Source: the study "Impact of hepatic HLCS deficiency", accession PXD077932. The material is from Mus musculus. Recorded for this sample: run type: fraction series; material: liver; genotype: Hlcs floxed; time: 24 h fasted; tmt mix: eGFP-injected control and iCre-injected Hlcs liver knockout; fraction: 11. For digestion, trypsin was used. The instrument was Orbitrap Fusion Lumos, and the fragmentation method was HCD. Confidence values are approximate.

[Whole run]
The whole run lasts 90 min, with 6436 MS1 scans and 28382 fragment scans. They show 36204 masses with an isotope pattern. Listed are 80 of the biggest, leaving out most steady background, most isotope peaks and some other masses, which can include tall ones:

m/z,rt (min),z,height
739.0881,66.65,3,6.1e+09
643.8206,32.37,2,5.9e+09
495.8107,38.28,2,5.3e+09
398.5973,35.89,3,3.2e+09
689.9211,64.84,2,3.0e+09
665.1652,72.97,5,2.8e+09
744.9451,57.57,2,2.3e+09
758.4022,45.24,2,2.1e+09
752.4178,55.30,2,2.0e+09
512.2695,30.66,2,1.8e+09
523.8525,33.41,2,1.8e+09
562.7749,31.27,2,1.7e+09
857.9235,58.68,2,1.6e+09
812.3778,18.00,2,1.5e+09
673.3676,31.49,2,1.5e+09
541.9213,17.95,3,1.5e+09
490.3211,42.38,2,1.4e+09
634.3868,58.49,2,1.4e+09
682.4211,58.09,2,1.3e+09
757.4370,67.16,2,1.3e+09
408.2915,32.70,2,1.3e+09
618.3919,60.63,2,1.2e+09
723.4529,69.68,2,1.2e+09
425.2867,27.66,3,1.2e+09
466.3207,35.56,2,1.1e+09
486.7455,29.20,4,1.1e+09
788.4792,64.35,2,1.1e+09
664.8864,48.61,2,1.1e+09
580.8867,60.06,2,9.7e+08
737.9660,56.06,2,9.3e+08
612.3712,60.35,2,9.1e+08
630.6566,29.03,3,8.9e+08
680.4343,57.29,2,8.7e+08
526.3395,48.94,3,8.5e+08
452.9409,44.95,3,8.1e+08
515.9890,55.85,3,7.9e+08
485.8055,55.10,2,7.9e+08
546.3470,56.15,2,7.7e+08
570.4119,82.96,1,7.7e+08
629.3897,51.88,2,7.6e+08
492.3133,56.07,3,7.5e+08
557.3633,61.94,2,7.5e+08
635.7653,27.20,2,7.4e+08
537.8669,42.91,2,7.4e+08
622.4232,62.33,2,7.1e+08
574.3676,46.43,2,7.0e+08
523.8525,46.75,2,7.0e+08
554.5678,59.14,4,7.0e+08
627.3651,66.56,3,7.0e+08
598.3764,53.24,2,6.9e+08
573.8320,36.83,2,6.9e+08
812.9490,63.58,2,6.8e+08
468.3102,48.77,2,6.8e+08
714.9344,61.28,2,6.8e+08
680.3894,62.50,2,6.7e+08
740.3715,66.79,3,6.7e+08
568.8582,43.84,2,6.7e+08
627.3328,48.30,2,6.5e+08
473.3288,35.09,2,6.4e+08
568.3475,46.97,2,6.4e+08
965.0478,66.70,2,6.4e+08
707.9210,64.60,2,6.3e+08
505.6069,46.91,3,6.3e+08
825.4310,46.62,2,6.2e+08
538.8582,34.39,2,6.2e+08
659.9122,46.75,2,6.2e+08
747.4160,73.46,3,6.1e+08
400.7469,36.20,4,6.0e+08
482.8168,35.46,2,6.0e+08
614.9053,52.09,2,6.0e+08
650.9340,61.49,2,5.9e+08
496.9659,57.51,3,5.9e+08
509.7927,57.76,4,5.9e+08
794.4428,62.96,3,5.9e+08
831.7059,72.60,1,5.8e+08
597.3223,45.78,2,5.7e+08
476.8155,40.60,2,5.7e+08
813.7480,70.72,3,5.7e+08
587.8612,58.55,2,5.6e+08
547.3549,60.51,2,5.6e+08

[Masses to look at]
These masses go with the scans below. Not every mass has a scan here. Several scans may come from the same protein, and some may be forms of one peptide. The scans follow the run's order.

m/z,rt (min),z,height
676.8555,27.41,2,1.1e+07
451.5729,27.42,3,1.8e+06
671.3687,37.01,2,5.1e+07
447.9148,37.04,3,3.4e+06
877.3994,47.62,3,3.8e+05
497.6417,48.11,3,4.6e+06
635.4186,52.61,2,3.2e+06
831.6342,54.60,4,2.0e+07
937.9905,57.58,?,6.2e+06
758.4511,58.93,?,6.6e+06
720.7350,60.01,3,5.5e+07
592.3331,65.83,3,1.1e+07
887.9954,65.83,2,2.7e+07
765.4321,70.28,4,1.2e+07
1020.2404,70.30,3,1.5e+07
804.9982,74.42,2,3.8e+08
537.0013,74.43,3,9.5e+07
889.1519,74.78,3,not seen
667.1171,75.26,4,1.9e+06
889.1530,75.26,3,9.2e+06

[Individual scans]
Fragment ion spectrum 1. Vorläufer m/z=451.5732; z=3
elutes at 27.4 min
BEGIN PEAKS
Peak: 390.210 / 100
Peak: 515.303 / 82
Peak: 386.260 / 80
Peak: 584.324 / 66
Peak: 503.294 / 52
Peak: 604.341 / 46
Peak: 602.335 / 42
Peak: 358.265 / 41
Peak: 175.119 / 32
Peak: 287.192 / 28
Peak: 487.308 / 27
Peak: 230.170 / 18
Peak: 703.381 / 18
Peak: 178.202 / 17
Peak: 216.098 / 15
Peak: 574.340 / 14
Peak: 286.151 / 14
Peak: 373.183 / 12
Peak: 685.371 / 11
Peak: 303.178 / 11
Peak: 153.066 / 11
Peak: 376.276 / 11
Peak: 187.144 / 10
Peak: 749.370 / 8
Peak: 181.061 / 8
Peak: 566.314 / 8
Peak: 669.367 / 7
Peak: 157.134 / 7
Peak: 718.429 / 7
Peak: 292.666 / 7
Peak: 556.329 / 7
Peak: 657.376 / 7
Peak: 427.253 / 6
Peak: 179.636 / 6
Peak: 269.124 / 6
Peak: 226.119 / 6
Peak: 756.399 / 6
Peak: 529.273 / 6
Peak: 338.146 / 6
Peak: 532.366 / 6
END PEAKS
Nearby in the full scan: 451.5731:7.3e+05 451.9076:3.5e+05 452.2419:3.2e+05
Assignment: (tmt)-GVESM(ox)TLSQR (almost certain, 99%)
Assignments:
175.119 → y1+
216.098 → int(SQ)
230.170 → tag ion
286.151 → y2-NH3+
287.192 → b1+
303.178 → y2+
358.265 → a2+
373.183 → y3-NH3+
386.260 → b2+
390.210 → y3+
487.308 → a3+
503.294 → y4+
515.303 → b3+
574.340 → a4+
584.324 → b4-H2O+
602.335 → b4+
604.341 → y5+
685.371 → b5-CH4SO+
749.370 → b5+

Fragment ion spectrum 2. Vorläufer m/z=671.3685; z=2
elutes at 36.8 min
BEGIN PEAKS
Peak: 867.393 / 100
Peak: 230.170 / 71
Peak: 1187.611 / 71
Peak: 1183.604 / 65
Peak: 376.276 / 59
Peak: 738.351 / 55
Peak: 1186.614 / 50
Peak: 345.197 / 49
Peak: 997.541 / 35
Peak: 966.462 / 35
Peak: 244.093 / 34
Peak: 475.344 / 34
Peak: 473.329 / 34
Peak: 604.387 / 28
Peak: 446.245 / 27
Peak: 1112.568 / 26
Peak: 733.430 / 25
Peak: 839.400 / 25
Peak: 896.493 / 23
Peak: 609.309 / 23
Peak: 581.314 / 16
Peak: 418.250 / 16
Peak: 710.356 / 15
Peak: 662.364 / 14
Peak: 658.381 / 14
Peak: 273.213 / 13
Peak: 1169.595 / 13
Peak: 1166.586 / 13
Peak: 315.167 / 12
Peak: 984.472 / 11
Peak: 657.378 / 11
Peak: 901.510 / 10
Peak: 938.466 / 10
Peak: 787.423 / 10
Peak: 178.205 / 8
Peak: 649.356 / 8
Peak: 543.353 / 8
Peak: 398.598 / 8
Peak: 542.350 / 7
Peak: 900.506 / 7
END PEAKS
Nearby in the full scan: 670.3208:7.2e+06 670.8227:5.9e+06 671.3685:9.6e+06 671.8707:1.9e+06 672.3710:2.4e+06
Assignment: (tmt)-DTYEEVK(tmt) (almost certain, 99%)
Assignments:
230.170 → tag ion
345.197 → b1+
376.276 → y1+
418.250 → a2+
446.245 → b2+
475.344 → y2+
581.314 → a3+
604.387 → y3+
609.309 → b3+
662.364 → precursor-H2O++
710.356 → a4+
733.430 → y4+
738.351 → b4+
839.400 → a5+
867.393 → b5+
896.493 → y5+
938.466 → a6+
966.462 → b6+
997.541 → y6+

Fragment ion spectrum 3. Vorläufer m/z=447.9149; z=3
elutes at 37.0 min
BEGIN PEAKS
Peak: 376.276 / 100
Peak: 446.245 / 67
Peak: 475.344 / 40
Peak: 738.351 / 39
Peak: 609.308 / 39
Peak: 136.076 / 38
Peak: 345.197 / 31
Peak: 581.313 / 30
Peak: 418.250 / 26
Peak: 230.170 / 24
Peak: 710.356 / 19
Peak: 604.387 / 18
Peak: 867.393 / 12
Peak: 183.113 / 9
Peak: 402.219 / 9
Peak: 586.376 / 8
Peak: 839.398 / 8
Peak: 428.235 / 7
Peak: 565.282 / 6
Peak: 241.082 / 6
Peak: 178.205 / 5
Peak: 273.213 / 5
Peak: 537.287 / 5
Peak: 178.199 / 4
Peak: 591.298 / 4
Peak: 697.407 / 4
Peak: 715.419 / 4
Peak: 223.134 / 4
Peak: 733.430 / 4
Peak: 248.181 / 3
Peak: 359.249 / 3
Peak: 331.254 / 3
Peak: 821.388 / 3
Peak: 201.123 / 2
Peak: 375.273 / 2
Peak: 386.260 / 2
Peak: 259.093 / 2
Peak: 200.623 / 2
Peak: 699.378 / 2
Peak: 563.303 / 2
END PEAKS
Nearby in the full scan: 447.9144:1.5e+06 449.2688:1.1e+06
The same neutral mass as scan 2, in a different charge state and at about the same time. The peaks in common include that scan's b2+, b3+, b4+, b5+, y1+, y2+, y3+ and y4+.
Assignment: (tmt)-DTYEEVK(tmt) (almost certain, 99%)
Assignments:
136.076 → imm(Y)
230.170 → tag ion
241.082 → int(EE-H2O)
259.093 → int(EE)
345.197 → b1+
359.249 → y1-NH3+
376.276 → y1+
418.250 → a2+
428.235 → b2-H2O+
446.245 → b2+
475.344 → y2+
581.313 → a3+
586.376 → y3-H2O+
591.298 → b3-H2O+
604.387 → y3+
609.308 → b3+
710.356 → a4+
715.419 → y4-H2O+
733.430 → y4+
738.351 → b4+
839.398 → a5+
867.393 → b5+

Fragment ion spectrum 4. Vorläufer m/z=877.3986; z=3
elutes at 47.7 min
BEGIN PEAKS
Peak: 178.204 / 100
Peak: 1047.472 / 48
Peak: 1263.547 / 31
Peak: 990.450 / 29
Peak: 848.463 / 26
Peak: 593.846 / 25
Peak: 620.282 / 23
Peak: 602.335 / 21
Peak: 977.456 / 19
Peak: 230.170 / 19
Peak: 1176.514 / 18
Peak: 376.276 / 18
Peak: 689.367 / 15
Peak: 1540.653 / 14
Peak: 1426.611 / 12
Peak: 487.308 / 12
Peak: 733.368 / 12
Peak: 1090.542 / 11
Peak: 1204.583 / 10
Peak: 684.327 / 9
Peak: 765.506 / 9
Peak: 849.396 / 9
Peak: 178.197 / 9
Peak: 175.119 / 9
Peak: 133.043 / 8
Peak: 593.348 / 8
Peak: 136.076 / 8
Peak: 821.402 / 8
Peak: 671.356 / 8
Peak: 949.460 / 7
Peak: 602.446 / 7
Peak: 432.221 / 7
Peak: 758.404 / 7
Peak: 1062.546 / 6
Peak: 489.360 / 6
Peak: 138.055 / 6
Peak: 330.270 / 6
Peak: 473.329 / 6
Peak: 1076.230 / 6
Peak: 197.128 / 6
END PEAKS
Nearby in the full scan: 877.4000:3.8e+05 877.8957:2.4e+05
Assignment: K(tmt)EDSC(cam)QLNYSEGPC(cam)LGMQER (almost certain, 99%)
Assignments:
133.043 → imm(C(cam))
136.076 → imm(Y)
175.119 → y1+
230.170 → tag ion
330.270 → a1+
432.221 → y3+
487.308 → b2+
602.335 → b3+
620.282 → y5+
671.356 → b4-H2O+
684.327 → b9++
689.367 → b4+
733.368 → y6+
821.402 → a5+
849.396 → b5+
949.460 → a6+
977.456 → b6+
990.450 → y8+
1047.472 → y9+
1062.546 → a7+
1090.542 → b7+
1176.514 → y10+
1204.583 → b8+
1263.547 → y11+
1426.611 → y12+
1540.653 → y13+

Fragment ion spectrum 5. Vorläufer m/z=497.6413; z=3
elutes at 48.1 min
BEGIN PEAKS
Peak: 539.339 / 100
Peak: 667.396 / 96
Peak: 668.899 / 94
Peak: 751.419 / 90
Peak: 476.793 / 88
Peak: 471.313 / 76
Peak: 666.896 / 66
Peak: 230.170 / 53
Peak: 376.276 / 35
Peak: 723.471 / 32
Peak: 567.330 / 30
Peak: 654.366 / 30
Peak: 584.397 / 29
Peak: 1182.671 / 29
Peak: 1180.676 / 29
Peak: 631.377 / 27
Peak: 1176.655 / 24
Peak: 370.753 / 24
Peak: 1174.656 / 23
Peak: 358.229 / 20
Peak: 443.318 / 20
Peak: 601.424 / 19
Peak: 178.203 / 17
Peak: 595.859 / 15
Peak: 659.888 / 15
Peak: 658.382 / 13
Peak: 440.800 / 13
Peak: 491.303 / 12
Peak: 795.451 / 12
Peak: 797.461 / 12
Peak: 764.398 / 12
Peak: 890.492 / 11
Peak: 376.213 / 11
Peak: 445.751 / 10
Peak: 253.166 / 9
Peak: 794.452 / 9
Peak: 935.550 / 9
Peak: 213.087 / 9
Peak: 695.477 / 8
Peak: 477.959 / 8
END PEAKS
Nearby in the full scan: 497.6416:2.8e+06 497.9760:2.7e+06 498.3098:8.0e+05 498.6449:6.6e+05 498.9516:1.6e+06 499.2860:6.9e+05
Assignment: (tmt)-AGLLRPDYK(tmt) (almost certain, 99%)
Assignments:
213.087 → int(PD)
230.170 → tag ion
358.229 → b2+
370.753 → b5++
376.213 → y4++
376.276 → y1+
443.318 → a3+
445.751 → y5-NH3++
471.313 → b3+
476.793 → b7++
539.339 → y2+
584.397 → b4+
595.859 → y8++
654.366 → y3+
723.471 → b5-NH3+
751.419 → y4+
890.492 → y5-NH3+
935.550 → b7-NH3+

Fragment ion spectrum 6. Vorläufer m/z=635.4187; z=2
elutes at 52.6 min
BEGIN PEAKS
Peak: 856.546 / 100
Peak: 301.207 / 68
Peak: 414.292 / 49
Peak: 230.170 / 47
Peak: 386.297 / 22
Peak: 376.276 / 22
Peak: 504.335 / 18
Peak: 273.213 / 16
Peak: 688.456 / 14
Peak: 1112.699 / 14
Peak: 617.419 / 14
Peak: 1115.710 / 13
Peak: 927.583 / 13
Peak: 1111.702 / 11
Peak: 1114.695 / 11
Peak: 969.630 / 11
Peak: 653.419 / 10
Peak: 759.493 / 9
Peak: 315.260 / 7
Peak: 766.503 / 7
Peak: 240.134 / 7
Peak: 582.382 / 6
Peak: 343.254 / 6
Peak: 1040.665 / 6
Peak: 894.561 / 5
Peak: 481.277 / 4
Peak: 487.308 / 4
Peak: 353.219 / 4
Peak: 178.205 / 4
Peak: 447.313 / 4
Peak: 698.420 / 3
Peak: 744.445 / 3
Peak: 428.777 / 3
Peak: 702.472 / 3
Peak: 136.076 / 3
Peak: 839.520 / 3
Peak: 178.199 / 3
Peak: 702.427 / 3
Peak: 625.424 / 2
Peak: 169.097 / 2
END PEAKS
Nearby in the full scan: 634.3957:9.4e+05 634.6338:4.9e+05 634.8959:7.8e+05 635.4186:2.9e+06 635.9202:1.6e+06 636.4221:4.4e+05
Assignment: (tmt)-AIPAALQK(tmt) (almost certain, 99%)
Assignments:
169.097 → int(PA)
230.170 → tag ion
240.134 → int(PAA)
273.213 → a1+
301.207 → b1+
353.219 → int(IPAA)
376.276 → y1+
386.297 → a2+
414.292 → b2+
428.777 → y6++
481.277 → int(PAALQ)
487.308 → y2-NH3+
504.335 → y2+
582.382 → b4+
617.419 → y3+
625.424 → a5+
653.419 → b5+
688.456 → y4+
759.493 → y5+
766.503 → b6+
839.520 → y6-NH3+
856.546 → y6+
894.561 → b7+
969.630 → y7+

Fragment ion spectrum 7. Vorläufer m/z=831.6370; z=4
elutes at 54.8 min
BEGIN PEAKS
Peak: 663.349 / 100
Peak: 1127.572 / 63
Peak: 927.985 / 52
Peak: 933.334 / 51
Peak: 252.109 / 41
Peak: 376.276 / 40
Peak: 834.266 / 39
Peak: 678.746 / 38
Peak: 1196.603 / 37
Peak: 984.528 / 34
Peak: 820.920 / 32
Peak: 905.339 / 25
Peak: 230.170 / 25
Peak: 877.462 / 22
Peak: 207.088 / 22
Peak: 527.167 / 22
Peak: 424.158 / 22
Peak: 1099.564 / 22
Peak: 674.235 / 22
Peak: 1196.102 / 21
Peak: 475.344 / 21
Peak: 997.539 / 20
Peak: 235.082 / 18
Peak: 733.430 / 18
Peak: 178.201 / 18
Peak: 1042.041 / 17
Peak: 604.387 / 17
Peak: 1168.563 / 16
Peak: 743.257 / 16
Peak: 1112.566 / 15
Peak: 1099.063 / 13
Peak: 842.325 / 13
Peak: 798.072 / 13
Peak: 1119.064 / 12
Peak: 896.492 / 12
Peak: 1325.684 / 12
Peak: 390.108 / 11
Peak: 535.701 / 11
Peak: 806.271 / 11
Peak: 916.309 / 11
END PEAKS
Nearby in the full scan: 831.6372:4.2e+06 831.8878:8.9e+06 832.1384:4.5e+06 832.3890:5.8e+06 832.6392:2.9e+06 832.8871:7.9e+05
Against scan 3, the neutral mass is about 1981.80 Da heavier. Shared peaks include that scan's y1+, y2+, y3+ and y4+.
Assignment: HNC(cam)DFC(cam)VHGNDITLTVDGRDTYEEVK(tmt) (almost certain, 99%)
Assignments:
230.170 → tag ion
235.082 → b2-NH3+
252.109 → b2+
376.276 → y1+
390.108 → int(NC(cam)D)
424.158 → int(HGND)
475.344 → y2+
527.167 → b4+
535.701 → b8++
604.387 → y3+
663.349 → y9++
674.235 → b5+
678.746 → b11++
733.430 → y4+
806.271 → a6+
820.920 → y12++
834.266 → b6+
877.462 → y13++
896.492 → y5+
905.339 → a7+
916.309 → b7-NH3+
927.985 → y14++
933.334 → b7+
984.528 → y15++
997.539 → y6+
1042.041 → y16++
1099.063 → y17++
1099.564 → y17++ M+1
1112.566 → y7+
1119.064 → y18-NH3++
1127.572 → y18++
1196.102 → y19++
1196.603 → y19++ M+1
1325.684 → y9+

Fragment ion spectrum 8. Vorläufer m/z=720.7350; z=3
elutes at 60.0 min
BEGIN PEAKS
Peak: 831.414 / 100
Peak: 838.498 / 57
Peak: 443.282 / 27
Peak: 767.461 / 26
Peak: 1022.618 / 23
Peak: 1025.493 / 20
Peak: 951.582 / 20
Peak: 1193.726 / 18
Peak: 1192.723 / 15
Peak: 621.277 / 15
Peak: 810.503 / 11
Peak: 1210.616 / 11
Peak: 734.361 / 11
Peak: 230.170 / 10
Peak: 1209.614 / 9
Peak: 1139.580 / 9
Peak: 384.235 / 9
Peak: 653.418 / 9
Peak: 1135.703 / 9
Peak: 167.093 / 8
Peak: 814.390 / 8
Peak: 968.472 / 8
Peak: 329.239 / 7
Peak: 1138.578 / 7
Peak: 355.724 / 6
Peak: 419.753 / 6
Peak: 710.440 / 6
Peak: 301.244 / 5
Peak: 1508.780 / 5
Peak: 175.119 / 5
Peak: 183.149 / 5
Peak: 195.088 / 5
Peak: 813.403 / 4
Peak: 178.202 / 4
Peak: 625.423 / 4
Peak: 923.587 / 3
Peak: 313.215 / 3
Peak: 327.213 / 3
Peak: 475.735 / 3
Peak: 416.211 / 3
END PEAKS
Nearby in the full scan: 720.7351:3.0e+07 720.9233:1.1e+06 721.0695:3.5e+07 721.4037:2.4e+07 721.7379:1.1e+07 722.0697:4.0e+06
Assignment: (tmt)-VNPLGGAIALGHPLGC(cam)TGAR (almost certain, 99%)
Assignments:
167.093 → int(GH-CO)
175.119 → y1+
195.088 → int(GH)
230.170 → tag ion
301.244 → a1+
329.239 → b1+
416.211 → y8++
443.282 → b2+
475.735 → y9-H2O++
621.277 → y6+
625.423 → a4+
653.418 → b4+
710.440 → b5+
734.361 → y7+
767.461 → b6+
810.503 → a7+
813.403 → y8-H2O+
814.390 → y8-NH3+
831.414 → y8+
838.498 → b7+
923.587 → a8+
951.582 → b8+
968.472 → y9+
1022.618 → b9+
1025.493 → y10+
1135.703 → b10+
1138.578 → y11+
1139.580 → y11+ M+1
1192.723 → b11+
1193.726 → b11+ M+1
1209.614 → y12+
1210.616 → y12+ M+1

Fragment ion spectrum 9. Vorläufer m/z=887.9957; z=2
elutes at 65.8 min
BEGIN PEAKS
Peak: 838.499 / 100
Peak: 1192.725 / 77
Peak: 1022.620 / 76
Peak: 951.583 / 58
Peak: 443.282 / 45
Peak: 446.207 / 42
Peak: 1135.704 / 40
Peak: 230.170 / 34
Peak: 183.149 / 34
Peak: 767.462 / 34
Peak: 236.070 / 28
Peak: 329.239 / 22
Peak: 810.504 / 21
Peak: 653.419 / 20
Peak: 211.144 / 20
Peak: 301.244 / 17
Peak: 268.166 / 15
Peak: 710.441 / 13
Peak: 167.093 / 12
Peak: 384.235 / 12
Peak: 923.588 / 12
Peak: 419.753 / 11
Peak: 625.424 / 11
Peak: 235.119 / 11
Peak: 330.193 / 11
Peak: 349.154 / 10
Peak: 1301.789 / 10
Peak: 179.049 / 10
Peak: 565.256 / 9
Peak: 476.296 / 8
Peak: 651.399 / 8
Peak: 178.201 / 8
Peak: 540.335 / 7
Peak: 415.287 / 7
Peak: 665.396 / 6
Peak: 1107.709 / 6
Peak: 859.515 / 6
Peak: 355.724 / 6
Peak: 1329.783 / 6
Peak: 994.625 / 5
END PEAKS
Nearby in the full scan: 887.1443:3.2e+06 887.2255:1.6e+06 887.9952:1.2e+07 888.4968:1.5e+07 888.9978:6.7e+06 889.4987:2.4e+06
Against scan 8, the neutral mass is about 385.21 Da lighter. The peaks in common include scan 8's b4+, b5+, b6+, b7+, b8+, b9+, b10+ and b11+. Shifted by that mass: that scan's y6+ to 236.070 (y2+ here), y7+ to 349.154 (y3+ here), y8+ to 446.207 (y4+ here).
Assignment: (tmt)-VNPLGGAIALGHPLGC(cam) (almost certain, 99%)
Assignments:
179.049 → y1+
183.149 → int(PL-CO)
211.144 → int(PL)
230.170 → tag ion
235.119 → int(HP)
236.070 → y2+
268.166 → int(PLG)
301.244 → a1+
329.239 → b1+
349.154 → y3+
415.287 → a2+
443.282 → b2+
446.207 → y4+
540.335 → b3+
625.424 → a4+
653.419 → b4+
665.396 → b12++
710.441 → b5+
767.462 → b6+
810.504 → a7+
838.499 → b7+
923.588 → a8+
951.583 → b8+
994.625 → a9+
1022.620 → b9+
1107.709 → a10+
1135.704 → b10+
1192.725 → b11+
1301.789 → a12+
1329.783 → b12+

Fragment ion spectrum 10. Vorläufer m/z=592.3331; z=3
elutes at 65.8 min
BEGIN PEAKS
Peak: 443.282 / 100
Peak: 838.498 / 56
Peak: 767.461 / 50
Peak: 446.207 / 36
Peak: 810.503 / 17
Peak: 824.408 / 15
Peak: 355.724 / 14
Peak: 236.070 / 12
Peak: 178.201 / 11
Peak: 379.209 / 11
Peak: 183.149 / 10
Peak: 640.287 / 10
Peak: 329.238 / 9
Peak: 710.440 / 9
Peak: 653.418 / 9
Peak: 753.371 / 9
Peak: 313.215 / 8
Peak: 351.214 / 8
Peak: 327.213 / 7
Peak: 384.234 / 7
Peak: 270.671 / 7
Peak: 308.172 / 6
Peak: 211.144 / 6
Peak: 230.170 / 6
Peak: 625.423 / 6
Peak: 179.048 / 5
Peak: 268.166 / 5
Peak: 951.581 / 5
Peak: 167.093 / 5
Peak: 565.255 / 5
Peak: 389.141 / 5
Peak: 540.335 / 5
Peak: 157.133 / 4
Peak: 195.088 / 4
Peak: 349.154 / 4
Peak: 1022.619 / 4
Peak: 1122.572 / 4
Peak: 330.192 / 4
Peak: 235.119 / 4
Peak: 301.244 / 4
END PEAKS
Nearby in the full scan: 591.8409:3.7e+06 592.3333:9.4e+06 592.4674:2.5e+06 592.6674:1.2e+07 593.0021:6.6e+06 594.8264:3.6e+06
The same neutral mass as scan 9, in a different charge state and at about the same time. Shared peaks include scan 9's b6+, b7+, b8+, b9+, y1+, y2+, y3+ and y4+.
Assignment: (tmt)-VNPLGGAIALGHPLGC(cam) (almost certain, 99%)
Assignments:
167.093 → int(GH-CO)
179.048 → y1+
183.149 → int(PL-CO)
195.088 → int(GH)
211.144 → int(PL)
230.170 → tag ion
235.119 → int(HP)
236.070 → y2+
268.166 → int(PLG)
301.244 → a1+
308.172 → int(LGH)
329.238 → b1+
349.154 → y3+
379.209 → int(ALGH)
443.282 → b2+
446.207 → y4+
540.335 → b3+
625.423 → a4+
640.287 → y6+
653.418 → b4+
710.440 → b5+
753.371 → y7+
767.461 → b6+
810.503 → a7+
824.408 → y8+
838.498 → b7+
951.581 → b8+
1022.619 → b9+
1122.572 → y12+

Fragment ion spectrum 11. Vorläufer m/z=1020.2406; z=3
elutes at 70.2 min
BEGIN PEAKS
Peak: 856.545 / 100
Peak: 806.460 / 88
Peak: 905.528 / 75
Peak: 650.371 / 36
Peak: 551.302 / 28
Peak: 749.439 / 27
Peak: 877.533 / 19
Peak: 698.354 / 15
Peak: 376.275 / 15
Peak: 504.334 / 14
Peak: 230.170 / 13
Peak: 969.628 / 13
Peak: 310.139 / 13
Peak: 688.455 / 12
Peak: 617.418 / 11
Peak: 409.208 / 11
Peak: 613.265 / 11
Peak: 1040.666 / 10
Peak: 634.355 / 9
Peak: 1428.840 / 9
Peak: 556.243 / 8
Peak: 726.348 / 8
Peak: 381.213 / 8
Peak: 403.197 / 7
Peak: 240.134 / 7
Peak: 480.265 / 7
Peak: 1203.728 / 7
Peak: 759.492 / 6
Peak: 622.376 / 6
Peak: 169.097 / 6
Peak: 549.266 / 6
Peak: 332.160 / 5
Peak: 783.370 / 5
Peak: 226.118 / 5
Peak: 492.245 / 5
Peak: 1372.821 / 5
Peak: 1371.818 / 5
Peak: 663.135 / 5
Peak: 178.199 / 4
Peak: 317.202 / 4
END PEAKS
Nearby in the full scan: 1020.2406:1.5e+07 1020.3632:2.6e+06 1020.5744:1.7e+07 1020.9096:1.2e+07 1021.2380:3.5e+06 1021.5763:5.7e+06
Relative to scan 6, this peptide measures about 1788.88 Da heavier. The peaks in common include that scan's y1+, y2+, y3+, y4+, y5+, y6+ and y7+.
Assignment: (tmt)-SYAVVGVPPDVM(ox)GIGPAYAIPAALQK(tmt) (almost certain, 99%)
Assignments:
169.097 → int(PA)
226.118 → int(GPA)
230.170 → tag ion
240.134 → int(PAA)
310.139 → int(PPD)
317.202 → b1+
332.160 → int(PAY)
376.275 → y1+
403.197 → int(PAYA)
409.208 → int(VPPD)
480.265 → b2+
504.334 → y2+
551.302 → b3+
556.243 → int(PPDVM(ox))
613.265 → int(PPDVM(ox)G)
617.418 → y3+
622.376 → a4+
650.371 → b4+
688.455 → y4+
749.439 → b5+
759.492 → y5+
806.460 → b6+
856.545 → y6+
877.533 → a7+
905.528 → b7+
969.628 → y7+
1040.666 → y8+
1203.728 → y9+
1371.818 → y11+
1372.821 → y11+ M+1
1428.840 → y12+

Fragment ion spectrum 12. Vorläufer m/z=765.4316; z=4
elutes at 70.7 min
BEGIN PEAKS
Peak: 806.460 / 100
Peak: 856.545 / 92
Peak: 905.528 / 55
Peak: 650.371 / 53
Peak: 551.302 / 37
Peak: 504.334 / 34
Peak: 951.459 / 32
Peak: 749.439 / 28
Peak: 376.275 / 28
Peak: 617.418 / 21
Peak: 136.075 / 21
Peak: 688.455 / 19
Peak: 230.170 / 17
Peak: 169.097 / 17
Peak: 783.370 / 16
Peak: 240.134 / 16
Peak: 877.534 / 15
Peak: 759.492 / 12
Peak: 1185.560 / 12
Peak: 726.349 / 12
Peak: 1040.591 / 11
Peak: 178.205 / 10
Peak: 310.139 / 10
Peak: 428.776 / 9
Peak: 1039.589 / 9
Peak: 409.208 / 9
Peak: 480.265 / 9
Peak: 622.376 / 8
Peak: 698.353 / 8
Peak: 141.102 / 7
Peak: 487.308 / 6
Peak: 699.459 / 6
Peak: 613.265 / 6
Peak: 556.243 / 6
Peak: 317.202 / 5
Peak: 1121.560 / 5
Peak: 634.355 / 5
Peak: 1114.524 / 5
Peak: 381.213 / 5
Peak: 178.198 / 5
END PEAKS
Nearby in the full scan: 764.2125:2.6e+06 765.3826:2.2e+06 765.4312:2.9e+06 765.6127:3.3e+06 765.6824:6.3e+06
Same neutral mass as scan 11, at another charge and at about the same time. Shared peaks include that scan's b6+, b7+, y1+, y2+, y3+, y4+, y5+ and y6+.
Assignment: (tmt)-SYAVVGVPPDVM(ox)GIGPAYAIPAALQK(tmt) (almost certain, 99%)
Assignments:
136.075 → imm(Y)
141.102 → int(PA-CO)
169.097 → int(PA)
230.170 → tag ion
240.134 → int(PAA)
310.139 → int(PPD)
317.202 → b1+
376.275 → y1+
409.208 → int(VPPD)
428.776 → y6++
480.265 → b2+
487.308 → y2-NH3+
504.334 → y2+
551.302 → b3+
556.243 → int(PPDVM(ox))
613.265 → int(PPDVM(ox)G)
617.418 → y3+
622.376 → a4+
650.371 → b4+
688.455 → y4+
749.439 → b5+
759.492 → y5+
806.460 → b6+
856.545 → y6+
877.534 → a7+
905.528 → b7+

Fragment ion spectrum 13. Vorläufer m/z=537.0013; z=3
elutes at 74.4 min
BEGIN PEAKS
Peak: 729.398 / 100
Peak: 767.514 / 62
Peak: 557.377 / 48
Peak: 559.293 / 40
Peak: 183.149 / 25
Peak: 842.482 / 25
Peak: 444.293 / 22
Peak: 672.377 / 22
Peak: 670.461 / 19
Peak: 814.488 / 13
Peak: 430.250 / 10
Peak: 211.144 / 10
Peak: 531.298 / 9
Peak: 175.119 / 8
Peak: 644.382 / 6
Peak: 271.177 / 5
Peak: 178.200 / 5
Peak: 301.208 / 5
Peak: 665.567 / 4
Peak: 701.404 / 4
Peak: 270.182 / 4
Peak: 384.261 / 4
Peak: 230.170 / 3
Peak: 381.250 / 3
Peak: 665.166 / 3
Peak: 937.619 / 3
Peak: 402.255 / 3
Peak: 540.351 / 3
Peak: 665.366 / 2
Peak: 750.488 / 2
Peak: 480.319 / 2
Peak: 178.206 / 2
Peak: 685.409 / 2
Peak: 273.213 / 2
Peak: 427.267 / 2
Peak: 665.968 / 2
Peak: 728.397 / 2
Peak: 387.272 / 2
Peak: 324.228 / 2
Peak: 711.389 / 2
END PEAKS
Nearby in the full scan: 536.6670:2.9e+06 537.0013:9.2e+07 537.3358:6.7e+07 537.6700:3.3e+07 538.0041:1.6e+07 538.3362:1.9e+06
Assignment: (tmt)-AEELGLPILGVLR (almost certain, 99%)
Assignments:
175.119 → y1+
183.149 → int(LP-CO)
211.144 → int(LP)
230.170 → tag ion
270.182 → int(LGV)
271.177 → y2-NH3+
273.213 → a1+
301.208 → b1+
324.228 → int(LPI)
381.250 → int(LGLP)
384.261 → y7++
387.272 → y3+
402.255 → a2+
427.267 → y4-NH3+
430.250 → b2+
444.293 → y4+
480.319 → int(PILGV)
531.298 → a3+
540.351 → y5-NH3+
557.377 → y5+
559.293 → b3+
644.382 → a4+
670.461 → y6+
672.377 → b4+
701.404 → a5+
711.389 → b5-H2O+
729.398 → b5+
750.488 → y7-NH3+
767.514 → y7+
814.488 → a6+
842.482 → b6+
937.619 → y9+

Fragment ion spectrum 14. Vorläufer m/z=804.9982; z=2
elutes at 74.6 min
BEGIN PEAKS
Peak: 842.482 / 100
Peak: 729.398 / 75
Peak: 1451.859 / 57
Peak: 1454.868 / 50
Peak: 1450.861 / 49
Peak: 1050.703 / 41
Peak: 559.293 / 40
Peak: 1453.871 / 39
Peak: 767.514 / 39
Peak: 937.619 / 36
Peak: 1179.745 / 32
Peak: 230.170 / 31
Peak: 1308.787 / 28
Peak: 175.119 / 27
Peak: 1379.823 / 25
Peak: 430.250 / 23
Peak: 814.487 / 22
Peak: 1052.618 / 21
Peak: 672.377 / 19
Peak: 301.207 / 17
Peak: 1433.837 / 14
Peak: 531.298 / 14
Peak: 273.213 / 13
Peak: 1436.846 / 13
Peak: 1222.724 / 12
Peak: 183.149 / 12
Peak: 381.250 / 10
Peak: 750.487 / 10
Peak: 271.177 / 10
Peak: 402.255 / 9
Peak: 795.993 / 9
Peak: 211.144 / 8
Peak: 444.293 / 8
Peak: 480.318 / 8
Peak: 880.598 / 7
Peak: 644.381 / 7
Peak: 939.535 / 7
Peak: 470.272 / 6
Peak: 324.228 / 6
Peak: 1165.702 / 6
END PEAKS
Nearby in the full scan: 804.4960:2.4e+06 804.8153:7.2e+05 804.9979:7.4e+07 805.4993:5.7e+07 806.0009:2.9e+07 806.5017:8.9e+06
The same neutral mass as scan 13, in a different charge state and at about the same time. The peaks in common include that scan's b3+, b4+, b5+, b6+, y1+, y4+, y7+ and y9+.
Assignment: (tmt)-AEELGLPILGVLR (almost certain, 99%)
Assignments:
175.119 → y1+
183.149 → int(LP-CO)
211.144 → int(LP)
230.170 → tag ion
271.177 → y2-NH3+
273.213 → a1+
301.207 → b1+
324.228 → int(LPI)
381.250 → int(LGLP)
402.255 → a2+
430.250 → b2+
444.293 → y4+
480.318 → int(PILGV)
531.298 → a3+
559.293 → b3+
644.381 → a4+
672.377 → b4+
729.398 → b5+
750.487 → y7-NH3+
767.514 → y7+
795.993 → precursor-H2O++
814.487 → a6+
842.482 → b6+
880.598 → y8+
937.619 → y9+
939.535 → b7+
1050.703 → y10+
1052.618 → b8+
1165.702 → b9+
1179.745 → y11+
1222.724 → b10+
1308.787 → y12+

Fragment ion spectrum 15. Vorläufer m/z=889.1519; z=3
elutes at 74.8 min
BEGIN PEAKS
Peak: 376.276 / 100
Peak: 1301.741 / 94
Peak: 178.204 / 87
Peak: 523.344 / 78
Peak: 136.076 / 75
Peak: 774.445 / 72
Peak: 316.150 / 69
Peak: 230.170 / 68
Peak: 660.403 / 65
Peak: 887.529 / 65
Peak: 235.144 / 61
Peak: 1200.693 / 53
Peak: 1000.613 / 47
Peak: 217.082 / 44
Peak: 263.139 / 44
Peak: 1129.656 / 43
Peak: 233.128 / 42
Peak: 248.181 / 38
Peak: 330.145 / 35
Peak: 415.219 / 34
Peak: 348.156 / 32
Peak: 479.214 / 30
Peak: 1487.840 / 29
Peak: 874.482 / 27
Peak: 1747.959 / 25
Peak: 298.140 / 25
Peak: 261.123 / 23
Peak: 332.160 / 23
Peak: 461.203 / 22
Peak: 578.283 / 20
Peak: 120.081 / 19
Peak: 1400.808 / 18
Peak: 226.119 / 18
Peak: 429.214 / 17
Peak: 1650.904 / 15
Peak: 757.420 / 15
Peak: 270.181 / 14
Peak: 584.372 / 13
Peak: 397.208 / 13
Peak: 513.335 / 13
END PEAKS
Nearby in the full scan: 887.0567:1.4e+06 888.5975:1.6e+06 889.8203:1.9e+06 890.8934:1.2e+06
Assignment: YVSEVVIGAPYSVTAELLNHFK(tmt) (almost certain, 99%)
Assignments:
120.081 → imm(F)
136.076 → imm(Y)
217.082 → int(SE)
226.119 → int(GAP)
230.170 → tag ion
233.128 → int(PY-CO)
235.144 → a2+
261.123 → int(PY)
263.139 → b2+
270.181 → int(VIG)
298.140 → int(VSE-H2O)
316.150 → int(VSE)
330.145 → int(PYS-H2O)
332.160 → b3-H2O+
348.156 → int(PYS)
376.276 → y1+
415.219 → int(VSEV)
461.203 → b4-H2O+
479.214 → b4+
523.344 → y2+
578.283 → b5+
660.403 → y3+
757.420 → y4-NH3+
774.445 → y4+
874.482 → y13++
887.529 → y5+
1000.613 → y6+
1129.656 → y7+
1200.693 → y8+
1301.741 → y9+
1400.808 → y10+
1487.840 → y11+
1650.904 → y12+
1747.959 → y13+

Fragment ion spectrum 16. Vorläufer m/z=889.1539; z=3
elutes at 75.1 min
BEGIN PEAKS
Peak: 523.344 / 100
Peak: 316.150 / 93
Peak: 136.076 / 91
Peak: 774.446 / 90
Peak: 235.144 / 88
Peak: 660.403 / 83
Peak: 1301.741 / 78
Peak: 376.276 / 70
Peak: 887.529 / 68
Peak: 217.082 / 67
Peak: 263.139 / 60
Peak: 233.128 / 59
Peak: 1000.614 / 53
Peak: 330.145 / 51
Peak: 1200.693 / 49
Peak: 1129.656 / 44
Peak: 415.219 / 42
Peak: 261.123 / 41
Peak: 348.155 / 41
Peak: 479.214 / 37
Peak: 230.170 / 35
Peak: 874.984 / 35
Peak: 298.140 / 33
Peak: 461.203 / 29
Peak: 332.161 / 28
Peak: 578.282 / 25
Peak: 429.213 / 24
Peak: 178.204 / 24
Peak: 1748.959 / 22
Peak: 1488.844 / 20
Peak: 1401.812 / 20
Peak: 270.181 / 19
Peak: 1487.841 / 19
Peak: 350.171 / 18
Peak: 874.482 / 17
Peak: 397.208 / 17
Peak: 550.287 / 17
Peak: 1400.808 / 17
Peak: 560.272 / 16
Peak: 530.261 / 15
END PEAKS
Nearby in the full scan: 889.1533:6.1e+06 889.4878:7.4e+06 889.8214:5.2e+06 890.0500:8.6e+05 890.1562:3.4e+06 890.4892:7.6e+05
Same precursor as scan 15 and at about the same time. Shared peaks include scan 15's y5+, y6+, y7+, y8+, y9+, y10+, y11+ and y13++.
Assignment: YVSEVVIGAPYSVTAELLNHFK(tmt) (almost certain, 99%)
Assignments:
136.076 → imm(Y)
217.082 → int(SE)
230.170 → tag ion
233.128 → int(PY-CO)
235.144 → a2+
261.123 → int(PY)
263.139 → b2+
270.181 → int(VIG)
298.140 → int(VSE-H2O)
316.150 → int(VSE)
330.145 → int(PYS-H2O)
332.161 → b3-H2O+
348.155 → int(PYS)
350.171 → b3+
376.276 → y1+
415.219 → int(VSEV)
461.203 → b4-H2O+
479.214 → b4+
523.344 → y2+
550.287 → a5+
560.272 → b5-H2O+
578.282 → b5+
660.403 → y3+
774.446 → y4+
874.482 → y13++
874.984 → y13++ M+1
887.529 → y5+
1000.614 → y6+
1129.656 → y7+
1200.693 → y8+
1301.741 → y9+
1400.808 → y10+
1401.812 → y10+ M+1
1487.841 → y11+
1488.844 → y11+ M+1

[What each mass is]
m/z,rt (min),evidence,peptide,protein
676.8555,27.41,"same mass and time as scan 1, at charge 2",(tmt)-GVESM(ox)TLSQR,Acaa1b
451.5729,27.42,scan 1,(tmt)-GVESM(ox)TLSQR,Acaa1b
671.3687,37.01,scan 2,(tmt)-DTYEEVK(tmt),Pcyt2
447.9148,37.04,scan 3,(tmt)-DTYEEVK(tmt),Pcyt2
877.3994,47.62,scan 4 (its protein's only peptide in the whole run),K(tmt)EDSC(cam)QLNYSEGPC(cam)LGMQER,Ambp (rests on one peptide)
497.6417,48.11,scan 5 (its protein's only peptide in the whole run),(tmt)-AGLLRPDYK(tmt),Pglyrp2 (rests on one peptide)
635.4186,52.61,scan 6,(tmt)-AIPAALQK(tmt),Acaa1b (or a close relative)
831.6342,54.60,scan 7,HNC(cam)DFC(cam)VHGNDITLTVDGRDTYEEVK(tmt),Pcyt2
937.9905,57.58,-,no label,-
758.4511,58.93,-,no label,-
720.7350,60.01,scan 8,(tmt)-VNPLGGAIALGHPLGC(cam)TGAR,Acaa1b (or a close relative)
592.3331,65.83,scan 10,(tmt)-VNPLGGAIALGHPLGC(cam),Acaa1b (or a close relative)
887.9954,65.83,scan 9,(tmt)-VNPLGGAIALGHPLGC(cam),Acaa1b (or a close relative)
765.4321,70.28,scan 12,(tmt)-SYAVVGVPPDVM(ox)GIGPAYAIPAALQK(tmt),Acaa1b (or a close relative)
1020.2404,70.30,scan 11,(tmt)-SYAVVGVPPDVM(ox)GIGPAYAIPAALQK(tmt),Acaa1b (or a close relative)
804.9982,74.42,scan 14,(tmt)-AEELGLPILGVLR,Acaa1b (or a close relative)
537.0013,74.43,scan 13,(tmt)-AEELGLPILGVLR,Acaa1b (or a close relative)
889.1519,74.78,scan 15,YVSEVVIGAPYSVTAELLNHFK(tmt),Pcyt2
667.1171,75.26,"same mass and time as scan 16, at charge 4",YVSEVVIGAPYSVTAELLNHFK(tmt),Pcyt2
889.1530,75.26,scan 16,YVSEVVIGAPYSVTAELLNHFK(tmt),Pcyt2

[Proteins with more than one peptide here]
- Scans 1, 6, 8, 9, 10, 11, 12, 13 and 14: 6 peptides of 3-ketoacyl-CoA thiolase B, peroxisomal (Acaa1b, Q8VCH0). These scans cover residues 149-158, 293-331 and 366-385 of its 424 residues. 5 of the peptides could also come from a close relative.
- Scans 2, 3, 7, 15 and 16: 3 peptides of Ethanolamine-phosphate cytidylyltransferase (Pcyt2, Q922E4). These scans cover residues 105-130 and 298-319 of its 404 residues.